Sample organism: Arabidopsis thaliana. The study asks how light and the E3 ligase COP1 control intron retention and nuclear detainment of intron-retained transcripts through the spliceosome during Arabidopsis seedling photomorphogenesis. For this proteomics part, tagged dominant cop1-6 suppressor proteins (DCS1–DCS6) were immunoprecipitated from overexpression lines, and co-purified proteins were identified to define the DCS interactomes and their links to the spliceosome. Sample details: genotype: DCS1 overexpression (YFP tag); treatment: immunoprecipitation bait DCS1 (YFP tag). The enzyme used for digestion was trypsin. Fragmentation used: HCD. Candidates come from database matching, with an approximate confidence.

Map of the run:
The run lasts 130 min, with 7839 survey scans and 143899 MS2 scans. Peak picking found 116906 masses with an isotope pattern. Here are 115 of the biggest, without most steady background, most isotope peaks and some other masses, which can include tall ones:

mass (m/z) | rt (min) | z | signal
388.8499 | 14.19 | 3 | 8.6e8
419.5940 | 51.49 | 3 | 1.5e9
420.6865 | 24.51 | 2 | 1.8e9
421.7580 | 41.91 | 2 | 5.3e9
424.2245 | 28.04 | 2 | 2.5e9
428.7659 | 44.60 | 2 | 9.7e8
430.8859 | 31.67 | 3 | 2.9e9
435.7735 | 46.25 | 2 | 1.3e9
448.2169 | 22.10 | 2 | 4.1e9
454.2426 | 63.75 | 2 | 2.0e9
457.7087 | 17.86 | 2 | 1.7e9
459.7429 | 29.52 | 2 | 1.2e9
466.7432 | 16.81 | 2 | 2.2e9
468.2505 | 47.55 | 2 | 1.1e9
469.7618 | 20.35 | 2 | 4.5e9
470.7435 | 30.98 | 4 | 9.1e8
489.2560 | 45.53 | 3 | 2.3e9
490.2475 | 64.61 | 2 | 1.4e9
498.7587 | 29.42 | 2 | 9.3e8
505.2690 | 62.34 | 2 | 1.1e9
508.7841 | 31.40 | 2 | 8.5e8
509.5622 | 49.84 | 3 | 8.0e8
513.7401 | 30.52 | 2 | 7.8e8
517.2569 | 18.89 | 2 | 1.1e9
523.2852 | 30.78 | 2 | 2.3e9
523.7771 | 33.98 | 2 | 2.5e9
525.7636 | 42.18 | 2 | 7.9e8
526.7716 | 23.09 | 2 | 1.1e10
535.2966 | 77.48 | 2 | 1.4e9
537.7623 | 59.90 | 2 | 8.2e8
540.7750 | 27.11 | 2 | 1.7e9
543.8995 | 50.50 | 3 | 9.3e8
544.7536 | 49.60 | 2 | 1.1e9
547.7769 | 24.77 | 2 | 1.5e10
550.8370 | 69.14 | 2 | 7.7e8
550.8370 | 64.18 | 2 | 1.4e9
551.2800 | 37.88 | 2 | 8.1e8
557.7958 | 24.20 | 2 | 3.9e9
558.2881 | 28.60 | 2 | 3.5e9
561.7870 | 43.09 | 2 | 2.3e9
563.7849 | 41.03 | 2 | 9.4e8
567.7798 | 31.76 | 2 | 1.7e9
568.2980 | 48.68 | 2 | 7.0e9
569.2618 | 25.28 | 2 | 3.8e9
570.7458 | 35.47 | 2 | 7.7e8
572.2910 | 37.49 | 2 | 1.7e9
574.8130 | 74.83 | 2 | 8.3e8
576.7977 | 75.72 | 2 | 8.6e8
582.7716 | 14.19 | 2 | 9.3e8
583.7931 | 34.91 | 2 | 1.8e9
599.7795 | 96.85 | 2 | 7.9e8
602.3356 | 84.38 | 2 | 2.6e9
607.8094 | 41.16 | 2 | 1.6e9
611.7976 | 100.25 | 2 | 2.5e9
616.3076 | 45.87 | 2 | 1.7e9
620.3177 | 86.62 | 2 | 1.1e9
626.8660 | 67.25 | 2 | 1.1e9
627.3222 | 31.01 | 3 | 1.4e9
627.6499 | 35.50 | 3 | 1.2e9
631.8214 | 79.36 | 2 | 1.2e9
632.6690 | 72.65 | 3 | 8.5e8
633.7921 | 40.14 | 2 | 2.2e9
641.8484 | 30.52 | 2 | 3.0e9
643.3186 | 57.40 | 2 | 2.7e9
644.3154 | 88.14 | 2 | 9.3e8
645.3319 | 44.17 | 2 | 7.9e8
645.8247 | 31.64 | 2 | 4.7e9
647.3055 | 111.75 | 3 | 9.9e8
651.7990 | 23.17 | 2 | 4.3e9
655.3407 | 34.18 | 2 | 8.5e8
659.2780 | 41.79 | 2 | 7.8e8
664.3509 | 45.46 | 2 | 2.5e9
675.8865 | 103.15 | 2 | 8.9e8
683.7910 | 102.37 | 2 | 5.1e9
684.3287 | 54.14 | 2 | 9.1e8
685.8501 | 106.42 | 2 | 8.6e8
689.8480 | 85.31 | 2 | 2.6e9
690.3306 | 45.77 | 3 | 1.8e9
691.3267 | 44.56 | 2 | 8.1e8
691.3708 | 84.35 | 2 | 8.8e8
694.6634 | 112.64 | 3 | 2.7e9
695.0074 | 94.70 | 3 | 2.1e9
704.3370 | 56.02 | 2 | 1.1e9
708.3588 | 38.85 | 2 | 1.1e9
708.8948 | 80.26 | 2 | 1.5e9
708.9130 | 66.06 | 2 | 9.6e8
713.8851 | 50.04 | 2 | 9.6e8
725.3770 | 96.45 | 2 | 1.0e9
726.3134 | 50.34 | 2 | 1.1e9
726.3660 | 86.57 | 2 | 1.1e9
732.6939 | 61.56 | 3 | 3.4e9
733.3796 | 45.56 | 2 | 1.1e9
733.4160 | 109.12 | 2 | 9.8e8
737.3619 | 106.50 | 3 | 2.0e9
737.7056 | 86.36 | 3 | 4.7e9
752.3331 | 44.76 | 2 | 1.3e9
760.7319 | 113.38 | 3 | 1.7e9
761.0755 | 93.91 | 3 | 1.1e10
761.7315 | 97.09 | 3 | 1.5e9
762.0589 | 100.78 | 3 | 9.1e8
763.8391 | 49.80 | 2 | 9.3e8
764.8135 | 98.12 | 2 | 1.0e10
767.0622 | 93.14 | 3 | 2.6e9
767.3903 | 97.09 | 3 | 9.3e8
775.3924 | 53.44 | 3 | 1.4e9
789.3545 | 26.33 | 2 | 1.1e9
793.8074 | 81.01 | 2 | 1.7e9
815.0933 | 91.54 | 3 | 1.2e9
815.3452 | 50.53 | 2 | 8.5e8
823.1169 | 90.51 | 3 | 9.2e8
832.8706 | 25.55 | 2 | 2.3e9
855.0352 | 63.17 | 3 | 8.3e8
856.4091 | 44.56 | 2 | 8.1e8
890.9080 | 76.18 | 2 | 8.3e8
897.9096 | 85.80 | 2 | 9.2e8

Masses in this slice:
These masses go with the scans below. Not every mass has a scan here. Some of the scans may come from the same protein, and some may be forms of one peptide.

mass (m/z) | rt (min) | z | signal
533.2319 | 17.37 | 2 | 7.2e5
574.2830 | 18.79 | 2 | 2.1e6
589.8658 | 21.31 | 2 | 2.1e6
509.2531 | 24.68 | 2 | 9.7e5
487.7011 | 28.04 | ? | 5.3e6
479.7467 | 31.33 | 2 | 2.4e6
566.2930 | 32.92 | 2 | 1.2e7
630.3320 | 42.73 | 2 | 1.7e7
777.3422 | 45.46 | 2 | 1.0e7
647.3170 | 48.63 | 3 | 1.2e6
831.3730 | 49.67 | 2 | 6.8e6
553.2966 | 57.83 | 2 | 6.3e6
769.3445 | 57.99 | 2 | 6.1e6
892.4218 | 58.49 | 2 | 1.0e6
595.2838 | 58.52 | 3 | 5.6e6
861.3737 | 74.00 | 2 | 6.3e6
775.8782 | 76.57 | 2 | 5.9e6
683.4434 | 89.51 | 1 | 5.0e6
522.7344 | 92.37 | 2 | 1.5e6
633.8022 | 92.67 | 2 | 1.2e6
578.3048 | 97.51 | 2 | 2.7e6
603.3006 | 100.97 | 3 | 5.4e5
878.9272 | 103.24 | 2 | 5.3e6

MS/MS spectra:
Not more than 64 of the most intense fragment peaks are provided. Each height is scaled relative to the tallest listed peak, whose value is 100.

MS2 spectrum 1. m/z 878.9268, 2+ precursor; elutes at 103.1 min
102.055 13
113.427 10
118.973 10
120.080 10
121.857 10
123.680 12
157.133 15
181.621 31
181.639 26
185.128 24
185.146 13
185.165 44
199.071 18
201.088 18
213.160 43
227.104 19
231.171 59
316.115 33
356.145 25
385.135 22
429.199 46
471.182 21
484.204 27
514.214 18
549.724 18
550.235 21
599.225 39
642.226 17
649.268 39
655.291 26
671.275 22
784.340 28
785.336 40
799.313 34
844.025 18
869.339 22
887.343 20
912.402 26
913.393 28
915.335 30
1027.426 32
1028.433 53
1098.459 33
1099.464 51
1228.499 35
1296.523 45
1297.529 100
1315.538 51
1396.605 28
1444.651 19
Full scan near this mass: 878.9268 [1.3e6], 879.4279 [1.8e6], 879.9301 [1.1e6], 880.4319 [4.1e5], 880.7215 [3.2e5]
Marked peaks:
231.171 y2
185.128 b2
429.199 b4
655.291 b6
784.340 b7
912.402 b8
1027.426 b9
1098.459 b10
213.160 y2-18
1296.523 b12-18
1297.529 b12-17
157.133 a2
316.115 int. AED
356.145 int. PEE
484.204 int. PEEQ
102.055 immonium E
Top candidate: IAEDPEEQDAESVLVL, probability 99%
From: Eukaryotic translation initiation factor 3 subunit I (TIF3I1, Q38884)

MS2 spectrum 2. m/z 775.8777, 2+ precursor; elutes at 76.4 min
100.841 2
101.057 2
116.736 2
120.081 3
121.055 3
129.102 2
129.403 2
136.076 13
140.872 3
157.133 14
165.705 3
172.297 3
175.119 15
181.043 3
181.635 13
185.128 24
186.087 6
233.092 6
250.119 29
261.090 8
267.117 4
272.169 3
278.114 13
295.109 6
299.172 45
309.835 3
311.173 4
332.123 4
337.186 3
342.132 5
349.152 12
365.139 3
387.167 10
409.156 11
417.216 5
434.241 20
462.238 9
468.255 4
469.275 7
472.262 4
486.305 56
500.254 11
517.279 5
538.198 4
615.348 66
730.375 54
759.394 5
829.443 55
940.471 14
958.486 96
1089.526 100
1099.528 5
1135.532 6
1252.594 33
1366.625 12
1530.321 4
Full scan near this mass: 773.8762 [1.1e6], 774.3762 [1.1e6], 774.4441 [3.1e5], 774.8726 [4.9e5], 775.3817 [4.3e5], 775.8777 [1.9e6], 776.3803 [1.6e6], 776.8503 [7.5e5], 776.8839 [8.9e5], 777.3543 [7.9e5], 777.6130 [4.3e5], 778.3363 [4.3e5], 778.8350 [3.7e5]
Marked peaks:
175.119 y1
486.305 y4
615.348 y5
730.375 y6
829.443 y7
958.486 y8
1089.526 y9
1252.594 y10
1366.625 y11
185.128 b2
299.172 b3
462.238 b4
469.275 y4-17
940.471 y8-18
157.133 a2
434.241 a4
186.087 int. AN
250.119 int. NY-28
261.090 int. ME
278.114 int. NY
342.132 int. DEP
349.152 int. ANY
409.156 int. NYM
538.198 int. NYME
136.076 immonium Y
Top candidate: LANYMEVDEPTLR, probability 99%
From: Eukaryotic translation initiation factor 3 subunit L (Q8H152)

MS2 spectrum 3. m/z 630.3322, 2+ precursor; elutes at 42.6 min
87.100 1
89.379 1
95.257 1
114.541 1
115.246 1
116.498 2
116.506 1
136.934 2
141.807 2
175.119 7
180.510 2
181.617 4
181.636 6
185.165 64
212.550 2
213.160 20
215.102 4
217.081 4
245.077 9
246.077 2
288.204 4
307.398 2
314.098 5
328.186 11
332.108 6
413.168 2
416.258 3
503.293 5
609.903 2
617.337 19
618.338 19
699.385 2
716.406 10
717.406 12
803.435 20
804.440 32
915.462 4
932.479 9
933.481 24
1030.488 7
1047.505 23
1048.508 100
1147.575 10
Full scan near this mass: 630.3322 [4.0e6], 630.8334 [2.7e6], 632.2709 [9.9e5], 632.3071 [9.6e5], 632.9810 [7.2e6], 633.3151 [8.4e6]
Marked peaks:
175.119 y1
288.204 y2
416.258 y3
503.293 y4
617.337 y5
716.406 y6
803.435 y7
932.479 y8
1047.505 y9
213.160 b2
328.186 b3
1030.488 y9-17
185.165 a2
215.102 int. VD
217.081 int. ES
245.077 int. DE
314.098 int. DES-18
332.108 int. DES
Top candidate: LVDESVNSQLR, probability 99%
From: Eukaryotic translation initiation factor 3 subunit L (Q8H152)

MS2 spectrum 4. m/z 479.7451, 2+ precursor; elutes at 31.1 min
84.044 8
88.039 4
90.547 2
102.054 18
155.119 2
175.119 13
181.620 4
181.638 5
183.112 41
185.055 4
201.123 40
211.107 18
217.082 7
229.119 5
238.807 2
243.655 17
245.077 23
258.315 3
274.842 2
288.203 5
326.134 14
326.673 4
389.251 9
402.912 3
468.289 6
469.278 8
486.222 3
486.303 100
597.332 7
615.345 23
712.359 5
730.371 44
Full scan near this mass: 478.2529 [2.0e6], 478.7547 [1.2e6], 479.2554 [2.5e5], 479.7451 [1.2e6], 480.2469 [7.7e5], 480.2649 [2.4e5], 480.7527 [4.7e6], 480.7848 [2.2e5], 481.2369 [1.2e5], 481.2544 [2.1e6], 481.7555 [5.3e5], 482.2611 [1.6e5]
Against scan 2, this peptide measures about 592.27 Da lighter. Shared peaks include scan 2's y1, y4, y5 and y6.
Marked peaks:
175.119 y1
288.203 y2
389.251 y3
486.303 y4
243.655 y4^2+
615.345 y5
730.371 y6
229.119 b2
468.289 y4-18
469.278 y4-17
597.332 y5-18
712.359 y6-18
211.107 b2-18
326.134 b3-18
102.054 a1
201.123 a2
217.082 int. DE-28
245.077 int. DE
84.044 immonium E-18
88.039 immonium D
Top candidate: EVDEPTLR, probability 99%
From: Eukaryotic translation initiation factor 3 subunit L (Q8H152)

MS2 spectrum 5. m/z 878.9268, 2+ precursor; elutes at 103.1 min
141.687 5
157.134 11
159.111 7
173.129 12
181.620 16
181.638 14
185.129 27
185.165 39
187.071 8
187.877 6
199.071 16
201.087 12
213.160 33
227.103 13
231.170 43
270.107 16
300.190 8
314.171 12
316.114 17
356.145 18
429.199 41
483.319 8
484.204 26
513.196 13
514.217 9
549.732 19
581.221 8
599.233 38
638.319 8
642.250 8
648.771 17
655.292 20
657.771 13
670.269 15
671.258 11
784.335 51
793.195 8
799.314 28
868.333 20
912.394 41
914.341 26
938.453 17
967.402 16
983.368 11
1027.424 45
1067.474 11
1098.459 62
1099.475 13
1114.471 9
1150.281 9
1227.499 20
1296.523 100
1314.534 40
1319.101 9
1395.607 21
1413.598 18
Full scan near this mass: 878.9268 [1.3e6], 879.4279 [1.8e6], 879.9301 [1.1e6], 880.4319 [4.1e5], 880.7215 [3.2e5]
The same precursor as scan 1 and at about the same time. The peaks in common include that scan's b2, b4, b6, b7, b8, b9, b10 and y2.
Marked peaks:
231.170 y2
185.129 b2
314.171 b3
429.199 b4
655.292 b6
784.335 b7
912.394 b8
1027.424 b9
1098.459 b10
1227.499 b11
1314.534 b12
1413.598 b13
213.160 y2-18
1296.523 b12-18
157.134 a2
187.071 int. DA
201.087 int. AE
227.103 int. PE
300.190 int. SVL
316.114 int. AED
356.145 int. PEE
484.204 int. PEEQ
599.233 int. PEEQD
670.269 int. PEEQDA
Top candidate: IAEDPEEQDAESVLVL, probability 99%
From: Eukaryotic translation initiation factor 3 subunit I (TIF3I1, Q38884)

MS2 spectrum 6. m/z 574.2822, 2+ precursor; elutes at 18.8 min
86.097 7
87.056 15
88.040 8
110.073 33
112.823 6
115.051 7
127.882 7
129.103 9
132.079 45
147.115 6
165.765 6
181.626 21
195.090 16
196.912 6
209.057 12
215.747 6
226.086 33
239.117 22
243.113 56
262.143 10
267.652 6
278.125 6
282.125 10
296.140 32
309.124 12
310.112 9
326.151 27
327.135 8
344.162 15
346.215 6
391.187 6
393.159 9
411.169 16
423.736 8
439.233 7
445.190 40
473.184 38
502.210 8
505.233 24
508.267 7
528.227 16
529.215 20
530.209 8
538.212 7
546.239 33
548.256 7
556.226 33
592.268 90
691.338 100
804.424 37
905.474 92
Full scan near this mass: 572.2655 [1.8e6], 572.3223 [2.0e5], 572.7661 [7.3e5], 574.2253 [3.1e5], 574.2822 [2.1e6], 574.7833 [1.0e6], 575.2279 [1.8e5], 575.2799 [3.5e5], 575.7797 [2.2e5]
Marked peaks:
147.115 y1
262.143 y2
391.187 y3
505.233 y5
592.268 y6
691.338 y7
804.424 y8
905.474 y9
243.113 b2
344.162 b3
129.103 y1-18
508.267 y10-18^2+
226.086 b2-17
326.151 b3-18
327.135 b3-17
439.233 b4-18
87.056 a1
115.051 int. GG
86.097 immonium L/I
88.040 immonium D
Top candidate: NQTIVSGGEDK, probability 99%
From: Eukaryotic translation initiation factor 3 subunit I (TIF3I1, Q38884)

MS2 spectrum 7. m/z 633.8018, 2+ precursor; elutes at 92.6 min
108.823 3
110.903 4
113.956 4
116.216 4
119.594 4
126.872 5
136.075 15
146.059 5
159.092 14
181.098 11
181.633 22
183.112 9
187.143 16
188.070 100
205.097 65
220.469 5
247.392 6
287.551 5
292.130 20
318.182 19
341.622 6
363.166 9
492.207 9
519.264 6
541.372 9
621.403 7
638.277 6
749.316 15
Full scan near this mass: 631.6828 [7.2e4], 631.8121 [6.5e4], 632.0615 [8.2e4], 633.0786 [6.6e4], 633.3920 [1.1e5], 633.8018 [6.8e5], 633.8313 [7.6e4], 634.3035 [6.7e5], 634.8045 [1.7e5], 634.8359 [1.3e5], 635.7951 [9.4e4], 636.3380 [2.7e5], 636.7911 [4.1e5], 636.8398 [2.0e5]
Marked peaks:
205.097 y1
318.182 y2
292.130 b2
363.166 b3
492.207 b4
749.316 b6
136.075 immonium Y
159.092 immonium W
Top candidate: YQAEEQVTLW, probability 99%
From: Transmembrane 9 superfamily member 1 (TMN1, Q940G0)

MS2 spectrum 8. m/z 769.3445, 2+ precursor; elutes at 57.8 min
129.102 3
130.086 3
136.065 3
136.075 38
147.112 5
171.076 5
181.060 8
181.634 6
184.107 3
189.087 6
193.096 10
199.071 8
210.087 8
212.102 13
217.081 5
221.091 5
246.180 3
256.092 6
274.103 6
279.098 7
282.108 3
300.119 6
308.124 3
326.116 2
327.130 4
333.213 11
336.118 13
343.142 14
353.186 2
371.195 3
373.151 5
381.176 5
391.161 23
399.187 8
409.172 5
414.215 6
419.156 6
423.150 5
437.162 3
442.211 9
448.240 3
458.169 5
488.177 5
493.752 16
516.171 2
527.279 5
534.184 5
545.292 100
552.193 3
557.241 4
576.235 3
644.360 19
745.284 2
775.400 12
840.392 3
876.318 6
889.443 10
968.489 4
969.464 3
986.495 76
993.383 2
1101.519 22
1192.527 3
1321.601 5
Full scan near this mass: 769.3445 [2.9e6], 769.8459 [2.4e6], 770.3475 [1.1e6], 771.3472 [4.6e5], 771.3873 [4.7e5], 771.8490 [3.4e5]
Marked peaks:
147.112 y1
246.180 y2
333.213 y3
448.240 y4
545.292 y5
644.360 y6
775.400 y7
889.443 y8
986.495 y9
493.752 y9^2+
1101.519 y10
1321.601 y12
217.081 b2
274.103 b3
437.162 b4
552.193 b5
129.102 y1-18
130.086 y1-17
527.279 y5-18
968.489 y9-18
969.464 y9-17
199.071 b2-18
256.092 b3-18
419.156 b4-18
534.184 b5-18
745.284 b7-18
876.318 b8-18
189.087 a2
409.172 a4
184.107 int. PN-28
193.096 int. GY-28
212.102 int. PN
221.091 int. GY
279.098 int. YD
282.108 int. PDS-18
300.119 int. PDS
308.124 int. SGY
327.130 int. DPN
336.118 int. GYD
343.142 int. PNM
399.187 int. VPDS
423.150 int. SGYD
442.211 int. PNMV
458.169 int. DPNM
136.075 immonium Y
Top candidate: ESGYDPNMVPDSVK, probability 99%
From: Eukaryotic translation initiation factor 3 subunit L (Q8H152)

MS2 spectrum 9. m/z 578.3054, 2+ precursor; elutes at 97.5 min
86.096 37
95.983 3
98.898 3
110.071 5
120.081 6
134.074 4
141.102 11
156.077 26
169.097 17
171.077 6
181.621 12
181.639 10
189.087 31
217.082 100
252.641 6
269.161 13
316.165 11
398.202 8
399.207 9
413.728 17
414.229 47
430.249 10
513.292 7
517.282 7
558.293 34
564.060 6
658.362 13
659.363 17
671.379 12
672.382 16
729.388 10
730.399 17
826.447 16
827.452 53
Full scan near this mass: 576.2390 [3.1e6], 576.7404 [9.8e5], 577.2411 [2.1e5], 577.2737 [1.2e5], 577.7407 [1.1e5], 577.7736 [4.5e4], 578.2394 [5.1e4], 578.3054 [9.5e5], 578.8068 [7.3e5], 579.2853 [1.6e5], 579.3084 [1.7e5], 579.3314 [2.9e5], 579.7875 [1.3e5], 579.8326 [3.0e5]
Marked peaks:
156.077 y1
269.161 y2
398.202 y3
658.362 y5
729.388 y6
826.447 y7
413.728 y7^2+
217.082 b2
189.087 a2
141.102 int. PA-28
169.097 int. PA
316.165 int. PAF
558.293 int. PAFLE
671.379 int. PAFLEI
86.096 immonium L/I
110.071 immonium H
120.081 immonium F
Top candidate: SEIPAFLEIH, probability 99%
From: Obg-like ATPase 1 (YchF1, Q9SA73)

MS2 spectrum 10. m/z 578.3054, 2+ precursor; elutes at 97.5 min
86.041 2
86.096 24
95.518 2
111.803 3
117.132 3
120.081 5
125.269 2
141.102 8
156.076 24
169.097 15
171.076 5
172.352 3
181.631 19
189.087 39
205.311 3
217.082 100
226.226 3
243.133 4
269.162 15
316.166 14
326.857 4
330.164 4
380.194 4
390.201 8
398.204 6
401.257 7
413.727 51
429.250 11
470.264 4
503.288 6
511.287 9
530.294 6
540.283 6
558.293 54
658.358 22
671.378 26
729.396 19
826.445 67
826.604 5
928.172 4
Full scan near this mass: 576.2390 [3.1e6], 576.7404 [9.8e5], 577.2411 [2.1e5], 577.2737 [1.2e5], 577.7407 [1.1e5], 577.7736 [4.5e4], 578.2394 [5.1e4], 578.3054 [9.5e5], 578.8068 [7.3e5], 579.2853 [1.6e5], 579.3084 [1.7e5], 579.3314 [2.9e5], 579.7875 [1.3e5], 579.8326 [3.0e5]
Same precursor as scan 9 and at about the same time. Shared peaks include that scan's b2, y1, y2, y3, y5, y6, y7 and y7^2+.
Marked peaks:
156.076 y1
269.162 y2
398.204 y3
511.287 y4
658.358 y5
729.396 y6
826.445 y7
413.727 y7^2+
470.264 y8^2+
217.082 b2
330.164 b3
380.194 y3-18
189.087 a2
141.102 int. PA-28
169.097 int. PA
243.133 int. EI
316.166 int. PAF
390.201 int. FLE
429.250 int. IPAF
503.288 int. FLEI
558.293 int. PAFLE
671.378 int. PAFLEI
86.096 immonium L/I
120.081 immonium F
Top candidate: SEIPAFLEIH, probability 99%
From: Obg-like ATPase 1 (YchF1, Q9SA73)

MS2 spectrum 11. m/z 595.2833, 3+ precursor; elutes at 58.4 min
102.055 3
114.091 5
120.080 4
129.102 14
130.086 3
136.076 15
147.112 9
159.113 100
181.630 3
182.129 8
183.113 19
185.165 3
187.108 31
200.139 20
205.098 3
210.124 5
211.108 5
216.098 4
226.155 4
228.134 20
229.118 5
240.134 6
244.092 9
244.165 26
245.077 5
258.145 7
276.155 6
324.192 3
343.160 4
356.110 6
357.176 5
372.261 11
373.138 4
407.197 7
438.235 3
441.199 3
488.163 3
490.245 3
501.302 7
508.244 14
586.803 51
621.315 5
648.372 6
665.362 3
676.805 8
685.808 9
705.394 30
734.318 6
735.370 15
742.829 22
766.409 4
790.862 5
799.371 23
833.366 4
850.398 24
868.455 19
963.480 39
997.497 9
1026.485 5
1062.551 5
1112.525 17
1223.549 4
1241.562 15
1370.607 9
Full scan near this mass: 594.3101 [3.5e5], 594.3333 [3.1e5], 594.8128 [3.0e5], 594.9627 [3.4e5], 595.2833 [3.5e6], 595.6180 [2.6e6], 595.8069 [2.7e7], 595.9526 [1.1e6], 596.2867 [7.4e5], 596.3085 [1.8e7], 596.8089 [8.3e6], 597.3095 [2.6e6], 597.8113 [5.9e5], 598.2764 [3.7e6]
Marked peaks:
147.112 y1
244.165 y2
372.261 y3
501.302 y4
648.372 y5
705.394 y6
868.455 y7
997.497 y8
1112.525 y9
1241.562 y10
1370.607 y11
685.808 y11^2+
742.829 y12^2+
799.371 y13^2+
187.108 b2
129.102 y1-18
130.086 y1-17
226.155 y2-18
490.245 y8-18^2+
1223.549 y10-18
676.805 y11-18^2+
734.318 y12-17^2+
790.862 y13-17^2+
159.113 a2
205.098 int. GF
216.098 int. NE-28
240.134 int. EK-18
244.092 int. NE
245.077 int. ED
258.145 int. EK
357.176 int. LNE
373.138 int. NEE
488.163 int. NEED
102.055 immonium E
120.080 immonium F
136.076 immonium Y
Top candidate: SVLNEEDEYGFEKPK, probability 99%
From: hypothetical protein (AT9943_LOCUS19327, A0A7G2FF25)
Probable second peptide in the scan: QVLDNLTMEK, 2+, precursor 595.81. Ions: b2 228.134, y2 276.155, y3 407.197, y4 508.244, y6 735.370, y7 850.398, y8 963.480, y9 1062.551

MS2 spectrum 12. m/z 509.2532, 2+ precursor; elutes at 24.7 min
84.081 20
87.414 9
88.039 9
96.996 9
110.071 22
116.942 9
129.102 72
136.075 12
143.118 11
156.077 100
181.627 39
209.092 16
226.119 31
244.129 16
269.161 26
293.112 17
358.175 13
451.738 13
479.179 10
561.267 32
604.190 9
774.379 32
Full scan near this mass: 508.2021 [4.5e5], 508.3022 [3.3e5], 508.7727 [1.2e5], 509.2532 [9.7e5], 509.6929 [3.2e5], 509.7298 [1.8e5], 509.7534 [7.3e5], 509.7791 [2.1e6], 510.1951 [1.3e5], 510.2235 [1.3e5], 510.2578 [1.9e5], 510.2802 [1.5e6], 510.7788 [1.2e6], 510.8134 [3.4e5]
Marked peaks:
156.077 y1
269.161 y2
561.267 y4
774.379 y6
451.738 y7^2+
244.129 b2
358.175 b3
226.119 b2-18
88.039 a1
293.112 int. YE
84.081 immonium K-17
110.071 immonium H
136.075 immonium Y
Top candidate: DKNVYEIH, probability 99%
From: Eukaryotic translation initiation factor 3 subunit L (Q8H152)

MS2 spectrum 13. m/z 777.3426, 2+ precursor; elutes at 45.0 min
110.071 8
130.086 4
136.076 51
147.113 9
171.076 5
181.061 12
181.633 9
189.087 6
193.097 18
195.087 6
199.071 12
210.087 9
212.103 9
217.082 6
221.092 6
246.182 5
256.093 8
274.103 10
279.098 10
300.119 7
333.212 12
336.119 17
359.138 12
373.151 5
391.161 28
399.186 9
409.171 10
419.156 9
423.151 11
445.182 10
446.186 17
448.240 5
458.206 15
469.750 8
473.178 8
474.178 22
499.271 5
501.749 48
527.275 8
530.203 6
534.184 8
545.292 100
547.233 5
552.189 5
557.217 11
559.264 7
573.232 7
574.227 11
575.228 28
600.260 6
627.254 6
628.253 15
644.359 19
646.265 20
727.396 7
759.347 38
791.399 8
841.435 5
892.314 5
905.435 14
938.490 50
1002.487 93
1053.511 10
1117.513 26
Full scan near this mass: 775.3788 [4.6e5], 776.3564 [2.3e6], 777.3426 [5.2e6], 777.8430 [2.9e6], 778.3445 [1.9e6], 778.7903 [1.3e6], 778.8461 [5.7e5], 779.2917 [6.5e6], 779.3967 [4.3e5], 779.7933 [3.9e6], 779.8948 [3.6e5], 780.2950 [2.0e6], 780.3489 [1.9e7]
Against scan 8, the neutral mass is about 16.00 Da heavier. Recurring here: scan 8's b3, b5, y1, y2, y3, y4, y5 and y6. Shifted by that mass, divided by the ion's charge: scan 8's y7 to 791.399, y8 to 905.435, y9 to 1002.487, y9^2+ to 501.749, y10 to 1117.513.
Marked peaks:
147.113 y1
246.182 y2
333.212 y3
448.240 y4
545.292 y5
644.359 y6
791.399 y7
905.435 y8
1002.487 y9
501.749 y9^2+
1117.513 y10
559.264 y10^2+
217.082 b2
274.103 b3
552.189 b5
130.086 y1-17
527.275 y5-18
727.396 y7-64
841.435 y8-64
938.490 y9-64
469.750 y9-64^2+
199.071 b2-18
256.093 b3-18
419.156 b4-18
534.184 b5-18
892.314 b8-18
189.087 a2
193.097 int. GY-28
212.103 int. PN
221.092 int. GY
279.098 int. YD
300.119 int. PDS
336.119 int. GYD
359.138 int. PNM(+15.99)
399.186 int. VPDS
423.151 int. SGYD
458.206 int. PNM(+15.99)V
136.076 immonium Y
Top candidate: ESGYDPNM(+15.99)VPDSVK, probability 99%
From: Eukaryotic translation initiation factor 3 subunit L (Q8H152)

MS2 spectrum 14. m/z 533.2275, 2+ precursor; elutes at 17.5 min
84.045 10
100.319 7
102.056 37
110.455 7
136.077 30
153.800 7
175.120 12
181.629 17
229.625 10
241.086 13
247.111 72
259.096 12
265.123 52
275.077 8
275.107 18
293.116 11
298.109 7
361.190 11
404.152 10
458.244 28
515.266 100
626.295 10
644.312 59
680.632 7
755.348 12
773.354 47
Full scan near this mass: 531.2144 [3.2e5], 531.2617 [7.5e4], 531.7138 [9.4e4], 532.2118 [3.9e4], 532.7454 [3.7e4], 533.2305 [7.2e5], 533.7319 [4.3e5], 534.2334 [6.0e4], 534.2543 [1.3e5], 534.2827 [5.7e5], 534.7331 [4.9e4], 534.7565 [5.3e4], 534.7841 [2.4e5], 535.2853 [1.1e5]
Marked peaks:
175.120 y1
361.190 y3
458.244 y4
229.625 y4^2+
515.266 y5
644.312 y6
773.354 y7
293.116 b2
626.295 y6-18
755.348 y7-18
275.107 b2-18
404.152 b3-18
102.056 a1
265.123 a2
241.086 int. EE-18
259.096 int. EE
84.045 immonium E-18
136.077 immonium Y
Top candidate: EYEEGPGER, probability 99%
From: Eukaryotic translation initiation factor 3 subunit L (Q8H152)

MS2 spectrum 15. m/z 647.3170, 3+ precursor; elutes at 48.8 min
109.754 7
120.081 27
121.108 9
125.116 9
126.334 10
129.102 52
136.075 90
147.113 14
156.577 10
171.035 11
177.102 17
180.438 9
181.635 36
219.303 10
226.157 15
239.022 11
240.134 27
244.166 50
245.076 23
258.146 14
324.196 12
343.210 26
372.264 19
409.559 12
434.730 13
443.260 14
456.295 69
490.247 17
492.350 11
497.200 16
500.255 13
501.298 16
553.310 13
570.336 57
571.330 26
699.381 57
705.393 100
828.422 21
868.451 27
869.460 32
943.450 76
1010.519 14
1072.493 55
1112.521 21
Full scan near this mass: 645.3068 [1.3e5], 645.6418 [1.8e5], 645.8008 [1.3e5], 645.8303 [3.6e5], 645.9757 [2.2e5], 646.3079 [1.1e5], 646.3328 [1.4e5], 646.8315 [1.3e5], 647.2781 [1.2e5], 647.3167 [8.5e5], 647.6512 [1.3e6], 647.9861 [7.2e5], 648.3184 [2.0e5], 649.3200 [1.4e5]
Relative to scan 11, the neutral mass is about 156.10 Da heavier. The peaks in common include scan 11's y1, y2, y3, y4, y6, y7 and y9. Moved by the same mass: scan 11's b2 to 343.210 (b3 here).
Marked peaks:
147.113 y1
244.166 y2
372.264 y3
501.298 y4
705.393 y6
868.451 y7
434.730 y7^2+
1112.521 y9
343.210 b3
456.295 b4
570.336 b5
699.381 b6
828.422 b7
943.450 b8
1072.493 b9
129.102 y1-18
226.157 y2-18
490.247 y8-18^2+
553.310 b5-17
240.134 int. EK-18
245.076 int. ED
258.146 int. EK
497.200 int. EYGF
120.081 immonium F
136.075 immonium Y
Top candidate: RSVLNEEDEYGFEKPK, probability 99%
From: hypothetical protein (AT9943_LOCUS19327, A0A7G2FF25)

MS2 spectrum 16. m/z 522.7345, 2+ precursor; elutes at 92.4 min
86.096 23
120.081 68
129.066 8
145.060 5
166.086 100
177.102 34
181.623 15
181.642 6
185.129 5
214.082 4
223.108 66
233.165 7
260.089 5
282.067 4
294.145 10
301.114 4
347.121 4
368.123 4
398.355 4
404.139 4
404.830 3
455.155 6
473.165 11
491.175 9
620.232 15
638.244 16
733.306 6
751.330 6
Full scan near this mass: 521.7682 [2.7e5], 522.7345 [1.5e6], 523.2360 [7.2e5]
Marked peaks:
166.086 y1
223.108 y2
294.145 y3
145.060 b2
491.175 b6
638.244 b7
751.330 b8
214.082 b3-18
301.114 b4-18
473.165 b6-18
620.232 b7-18
733.306 b8-18
129.066 int. AG
185.129 int. IA
260.089 int. SGD
347.121 int. SSGD
86.096 immonium L/I
120.081 immonium F
Top candidate: SGSSGDFIAGF, probability 99%
From: hypothetical protein (AT9943_LOCUS19327, A0A7G2FF25)

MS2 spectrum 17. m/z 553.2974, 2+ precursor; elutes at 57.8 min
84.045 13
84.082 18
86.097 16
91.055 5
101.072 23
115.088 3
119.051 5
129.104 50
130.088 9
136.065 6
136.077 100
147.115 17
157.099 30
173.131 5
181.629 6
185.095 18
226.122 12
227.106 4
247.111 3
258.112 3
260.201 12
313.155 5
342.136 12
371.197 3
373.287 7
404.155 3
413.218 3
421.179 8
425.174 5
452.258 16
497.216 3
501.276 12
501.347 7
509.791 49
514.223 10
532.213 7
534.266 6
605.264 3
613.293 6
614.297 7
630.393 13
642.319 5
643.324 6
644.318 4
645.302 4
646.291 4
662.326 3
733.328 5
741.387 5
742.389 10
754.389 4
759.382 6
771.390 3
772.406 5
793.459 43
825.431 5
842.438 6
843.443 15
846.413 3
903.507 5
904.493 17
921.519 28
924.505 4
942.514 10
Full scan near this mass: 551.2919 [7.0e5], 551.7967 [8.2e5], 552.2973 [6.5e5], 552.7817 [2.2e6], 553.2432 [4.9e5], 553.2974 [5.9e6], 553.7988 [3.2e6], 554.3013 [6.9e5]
Marked peaks:
147.115 y1
260.201 y2
373.287 y3
501.347 y4
630.393 y5
793.459 y6
921.519 y7
509.791 y8^2+
185.095 b2
313.155 b3
605.264 b5
733.328 b6
846.413 b7
129.104 y1-18
130.088 y1-17
903.507 y7-18
904.493 y7-17
452.258 y7-18^2+
501.276 y8-17^2+
157.099 a2
226.122 int. PQ
258.112 int. EQ
371.197 int. EQL
421.179 int. QYE
534.266 int. YEQL
646.291 int. PQYEQ
759.382 int. PQYEQL
84.045 immonium E-18
84.082 immonium K-17
86.097 immonium L/I
101.072 immonium Q
136.077 immonium Y
Top candidate: SPQYEQLLK, probability 99%
From: Eukaryotic translation initiation factor 3 subunit L (Q8H152)

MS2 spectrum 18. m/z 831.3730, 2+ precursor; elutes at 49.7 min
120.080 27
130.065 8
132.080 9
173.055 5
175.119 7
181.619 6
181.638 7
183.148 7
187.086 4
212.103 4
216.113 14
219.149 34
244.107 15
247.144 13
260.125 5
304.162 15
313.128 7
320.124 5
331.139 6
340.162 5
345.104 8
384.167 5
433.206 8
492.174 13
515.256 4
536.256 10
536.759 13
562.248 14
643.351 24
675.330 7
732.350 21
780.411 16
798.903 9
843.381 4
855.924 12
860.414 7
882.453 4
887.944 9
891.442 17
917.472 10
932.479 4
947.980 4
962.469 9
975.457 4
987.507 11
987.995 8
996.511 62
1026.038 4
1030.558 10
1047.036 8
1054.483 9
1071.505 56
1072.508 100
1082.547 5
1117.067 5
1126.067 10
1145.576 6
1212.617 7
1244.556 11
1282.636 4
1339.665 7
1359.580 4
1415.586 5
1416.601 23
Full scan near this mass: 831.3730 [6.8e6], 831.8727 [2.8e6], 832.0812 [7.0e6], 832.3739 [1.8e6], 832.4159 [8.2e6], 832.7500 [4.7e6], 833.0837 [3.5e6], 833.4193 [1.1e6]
Marked peaks:
175.119 y1
433.206 y3
562.248 y4
675.330 y5
732.350 y6
860.414 y7
1071.505 y9
536.256 y9^2+
247.144 b2
304.162 b3
843.381 y7-17
1054.483 y9-17
219.149 a2
320.124 int. FGD
340.162 int. PNQ
345.104 int. GDGD
120.080 immonium F
536.759 y9^2+ 13C
Top candidate: VFGDGDPNQGIEEER, probability 99%
From: Uncharacterized protein At5g03900, chloroplastic (At5g03900, Q8GW20)

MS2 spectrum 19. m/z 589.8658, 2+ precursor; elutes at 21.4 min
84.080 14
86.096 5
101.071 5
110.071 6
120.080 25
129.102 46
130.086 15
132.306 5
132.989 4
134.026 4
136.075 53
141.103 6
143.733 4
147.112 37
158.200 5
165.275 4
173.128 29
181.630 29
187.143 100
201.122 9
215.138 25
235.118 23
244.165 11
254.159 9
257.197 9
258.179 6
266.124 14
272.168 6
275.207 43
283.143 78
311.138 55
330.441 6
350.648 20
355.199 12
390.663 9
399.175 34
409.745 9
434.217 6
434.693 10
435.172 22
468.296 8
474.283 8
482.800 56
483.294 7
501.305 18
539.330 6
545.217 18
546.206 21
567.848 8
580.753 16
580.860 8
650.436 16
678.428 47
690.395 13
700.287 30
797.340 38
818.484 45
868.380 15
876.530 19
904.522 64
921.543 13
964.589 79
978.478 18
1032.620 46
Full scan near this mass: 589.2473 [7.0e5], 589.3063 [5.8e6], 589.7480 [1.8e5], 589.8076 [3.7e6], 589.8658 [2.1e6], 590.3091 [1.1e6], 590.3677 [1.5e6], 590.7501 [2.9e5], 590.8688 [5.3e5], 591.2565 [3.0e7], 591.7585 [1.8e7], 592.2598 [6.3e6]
Marked peaks:
147.112 y1
275.207 y2
501.305 y4
964.589 y8
482.800 y8^2+
215.138 b2
468.296 b4
678.428 b6
904.522 b8
1032.620 b9
129.102 y1-18
130.086 y1-17
257.197 y2-18
258.179 y2-17
483.294 y4-18
474.283 y8-17^2+
187.143 a2
650.436 a6
876.530 a8
580.860 precursor-18^2+
355.199 int. PEK
690.395 int. PRPIPE
84.080 immonium K-17
86.096 immonium L/I
Top candidate: TIPRPIPEKK, probability 99%
From: Transmembrane 9 superfamily member 1 (TMN1, Q940G0)

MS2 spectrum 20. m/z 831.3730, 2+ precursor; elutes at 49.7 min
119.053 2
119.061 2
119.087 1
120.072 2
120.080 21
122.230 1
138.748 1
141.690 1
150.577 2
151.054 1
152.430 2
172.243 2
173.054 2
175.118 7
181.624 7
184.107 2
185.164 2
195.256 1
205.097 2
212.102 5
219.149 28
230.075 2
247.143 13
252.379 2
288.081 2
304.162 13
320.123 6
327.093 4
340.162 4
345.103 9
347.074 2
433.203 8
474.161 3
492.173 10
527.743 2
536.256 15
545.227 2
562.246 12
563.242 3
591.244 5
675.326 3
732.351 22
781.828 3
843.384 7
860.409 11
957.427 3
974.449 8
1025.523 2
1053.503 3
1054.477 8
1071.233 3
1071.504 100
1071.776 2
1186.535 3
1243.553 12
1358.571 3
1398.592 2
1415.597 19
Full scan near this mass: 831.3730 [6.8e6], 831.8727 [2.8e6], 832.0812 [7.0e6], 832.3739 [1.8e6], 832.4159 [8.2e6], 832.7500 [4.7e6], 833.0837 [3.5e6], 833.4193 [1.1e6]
Same precursor as scan 18 and at about the same time. The peaks in common include that scan's y1, y3, y4, y5, y6, y7, y9 and y9^2+.
Marked peaks:
175.118 y1
433.203 y3
562.246 y4
675.326 y5
732.351 y6
860.409 y7
974.449 y8
1071.504 y9
536.256 y9^2+
1186.535 y10
1243.553 y11
1415.597 y13
247.143 b2
304.162 b3
591.244 b6
1358.571 b13
843.384 y7-17
957.427 y8-17
1054.477 y9-17
527.743 y9-17^2+
219.149 a2
563.242 a6
173.054 int. GD
184.107 int. PN-28
205.097 int. FG
212.102 int. PN
230.075 int. GDG
288.081 int. DGD
320.123 int. FGD
340.162 int. PNQ
345.103 int. GDGD
120.080 immonium F
Top candidate: VFGDGDPNQGIEEER, probability 99%
From: Uncharacterized protein At5g03900, chloroplastic (At5g03900, Q8GW20)

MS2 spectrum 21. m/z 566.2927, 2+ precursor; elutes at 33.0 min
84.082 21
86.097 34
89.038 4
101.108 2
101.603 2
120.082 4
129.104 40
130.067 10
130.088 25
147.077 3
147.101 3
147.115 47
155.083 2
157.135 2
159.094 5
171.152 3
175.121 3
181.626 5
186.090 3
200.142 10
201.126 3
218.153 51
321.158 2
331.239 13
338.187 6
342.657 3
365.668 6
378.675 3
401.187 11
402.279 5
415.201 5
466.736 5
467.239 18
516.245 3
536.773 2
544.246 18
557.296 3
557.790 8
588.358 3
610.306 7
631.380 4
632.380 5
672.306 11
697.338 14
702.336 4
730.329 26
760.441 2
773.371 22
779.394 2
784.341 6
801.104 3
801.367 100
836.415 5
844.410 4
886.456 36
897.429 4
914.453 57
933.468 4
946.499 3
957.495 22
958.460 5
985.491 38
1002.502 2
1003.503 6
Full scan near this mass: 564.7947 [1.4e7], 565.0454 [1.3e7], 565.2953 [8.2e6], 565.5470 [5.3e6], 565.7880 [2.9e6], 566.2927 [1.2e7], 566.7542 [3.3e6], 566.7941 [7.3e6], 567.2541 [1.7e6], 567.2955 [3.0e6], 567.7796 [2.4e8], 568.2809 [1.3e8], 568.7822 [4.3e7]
Marked peaks:
147.115 y1
218.153 y2
331.239 y3
402.279 y4
588.358 y5
415.201 b3
544.246 b4
730.329 b5
365.668 b5^2+
801.367 b6
401.187 b6^2+
914.453 b7
985.491 b8
129.104 y1-18
130.088 y1-17
200.142 y2-18
201.126 y2-17
958.460 y8-17
784.341 b6-17
897.429 b7-17
702.336 a5
773.371 a6
886.456 a7
957.495 a8
557.296 precursor-18^2+
557.790 precursor-17^2+
84.082 immonium K-17
86.097 immonium L/I
101.108 immonium K
159.094 immonium W
Top candidate: REEEWALAK, probability 99%
From: Large ribosomal subunit protein uL30w (RPL7D, Q9LHP1)

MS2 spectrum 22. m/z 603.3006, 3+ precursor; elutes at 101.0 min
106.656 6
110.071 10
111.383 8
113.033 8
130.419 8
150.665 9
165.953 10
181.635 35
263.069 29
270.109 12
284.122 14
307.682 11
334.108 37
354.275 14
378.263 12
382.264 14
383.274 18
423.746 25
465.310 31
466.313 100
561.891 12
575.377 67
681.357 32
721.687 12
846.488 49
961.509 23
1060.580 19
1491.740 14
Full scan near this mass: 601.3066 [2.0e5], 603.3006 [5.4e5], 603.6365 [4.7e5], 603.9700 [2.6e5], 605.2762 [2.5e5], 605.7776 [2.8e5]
Marked peaks:
846.488 y7
423.746 y7^2+
961.509 y8
1060.580 y9
681.357 y12^2+
263.069 b2
334.108 b3
270.109 b3-64
Top candidate: M(+15.99)DAIDSVVDPLRDFAK, probability 90%
From: Protein transport protein Sec61 subunit gamma-1 (SEC61G1, P0DI74)

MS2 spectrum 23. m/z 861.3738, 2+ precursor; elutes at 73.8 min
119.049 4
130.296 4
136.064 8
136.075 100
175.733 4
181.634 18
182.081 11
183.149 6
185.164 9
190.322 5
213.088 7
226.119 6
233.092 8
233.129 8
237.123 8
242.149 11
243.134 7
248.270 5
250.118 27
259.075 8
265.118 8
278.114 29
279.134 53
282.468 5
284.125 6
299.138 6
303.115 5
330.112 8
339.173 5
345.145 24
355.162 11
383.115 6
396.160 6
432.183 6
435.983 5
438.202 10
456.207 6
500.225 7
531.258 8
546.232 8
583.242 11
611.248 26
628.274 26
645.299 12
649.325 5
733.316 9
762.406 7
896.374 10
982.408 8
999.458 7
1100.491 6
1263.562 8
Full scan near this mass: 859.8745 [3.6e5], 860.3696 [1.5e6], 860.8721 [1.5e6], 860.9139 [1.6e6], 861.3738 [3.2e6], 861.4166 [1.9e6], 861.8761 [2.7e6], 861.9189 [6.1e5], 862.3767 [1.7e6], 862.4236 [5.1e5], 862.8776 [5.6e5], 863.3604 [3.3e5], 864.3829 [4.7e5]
Marked peaks:
182.081 y1
345.145 y2
531.258 b5
645.299 b6
999.458 b9
1100.491 b10
1263.562 b11
628.274 b6-17
355.162 int. PQE
456.207 int. PQET
733.316 int. PQETYN
136.075 immonium Y
Top candidate: VGPYNNPQETYNYY, probability 99%
From: Transmembrane 9 superfamily member 1 (TMN1, Q940G0)

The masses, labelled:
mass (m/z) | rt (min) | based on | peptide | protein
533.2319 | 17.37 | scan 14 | EYEEGPGER | Eukaryotic translation initiation factor 3 subunit L (Q8H152)
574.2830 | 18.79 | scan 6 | NQTIVSGGEDK | TIF3I1
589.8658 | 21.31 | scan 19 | TIPRPIPEKK | TMN1
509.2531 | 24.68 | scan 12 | DKNVYEIH | Eukaryotic translation initiation factor 3 subunit L (Q8H152)
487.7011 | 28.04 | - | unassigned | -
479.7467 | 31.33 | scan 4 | EVDEPTLR | Eukaryotic translation initiation factor 3 subunit L (Q8H152)
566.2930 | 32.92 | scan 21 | REEEWALAK | RPL7D
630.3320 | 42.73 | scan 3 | LVDESVNSQLR | Eukaryotic translation initiation factor 3 subunit L (Q8H152)
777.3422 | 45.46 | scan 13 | ESGYDPNM(+15.99)VPDSVK | Eukaryotic translation initiation factor 3 subunit L (Q8H152)
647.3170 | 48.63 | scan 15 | RSVLNEEDEYGFEKPK | hypothetical protein (A0A7G2FF25)
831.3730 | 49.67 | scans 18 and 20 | VFGDGDPNQGIEEER | At5g03900
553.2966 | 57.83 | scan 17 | SPQYEQLLK | Eukaryotic translation initiation factor 3 subunit L (Q8H152)
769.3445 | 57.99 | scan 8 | ESGYDPNMVPDSVK | Eukaryotic translation initiation factor 3 subunit L (Q8H152)
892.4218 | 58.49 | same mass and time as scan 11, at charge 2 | SVLNEEDEYGFEKPK | hypothetical protein (A0A7G2FF25)
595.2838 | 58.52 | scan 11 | SVLNEEDEYGFEKPK | hypothetical protein (A0A7G2FF25)
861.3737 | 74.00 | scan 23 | VGPYNNPQETYNYY | TMN1
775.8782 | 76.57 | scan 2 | LANYMEVDEPTLR | Eukaryotic translation initiation factor 3 subunit L (Q8H152)
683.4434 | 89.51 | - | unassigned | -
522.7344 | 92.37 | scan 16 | SGSSGDFIAGF | hypothetical protein (A0A7G2FF25)
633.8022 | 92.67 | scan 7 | YQAEEQVTLW | TMN1
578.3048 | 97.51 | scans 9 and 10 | SEIPAFLEIH | YchF1
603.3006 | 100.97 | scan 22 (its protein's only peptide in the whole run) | M(+15.99)DAIDSVVDPLRDFAK | SEC61G1 (rests on one peptide)
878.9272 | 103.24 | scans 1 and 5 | IAEDPEEQDAESVLVL | TIF3I1

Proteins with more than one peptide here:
- Scans 1, 5 and 6: 2 peptides of Eukaryotic translation initiation factor 3 subunit I (TIF3I1, Q38884). These scans cover residues 127-142 and 160-170 of its 328 residues.
- Scans 2, 3, 4, 8, 12, 13, 14 and 17: 7 peptides of Eukaryotic translation initiation factor 3 subunit L (Q8H152). These scans cover residues 6-28, 40-47, 306-314, 335-345 and 433-445 of its 514 residues.
- Scans 7, 19 and 23: 3 peptides of Transmembrane 9 superfamily member 1 (TMN1, Q940G0). These scans cover residues 31-40, 44-57 and 432-441 of its 589 residues.
- Scans 11, 15 and 16: 3 peptides of hypothetical protein (AT9943_LOCUS19327, A0A7G2FF25). These scans cover residues 1321-1331 and 1351-1366 of its 1424 residues.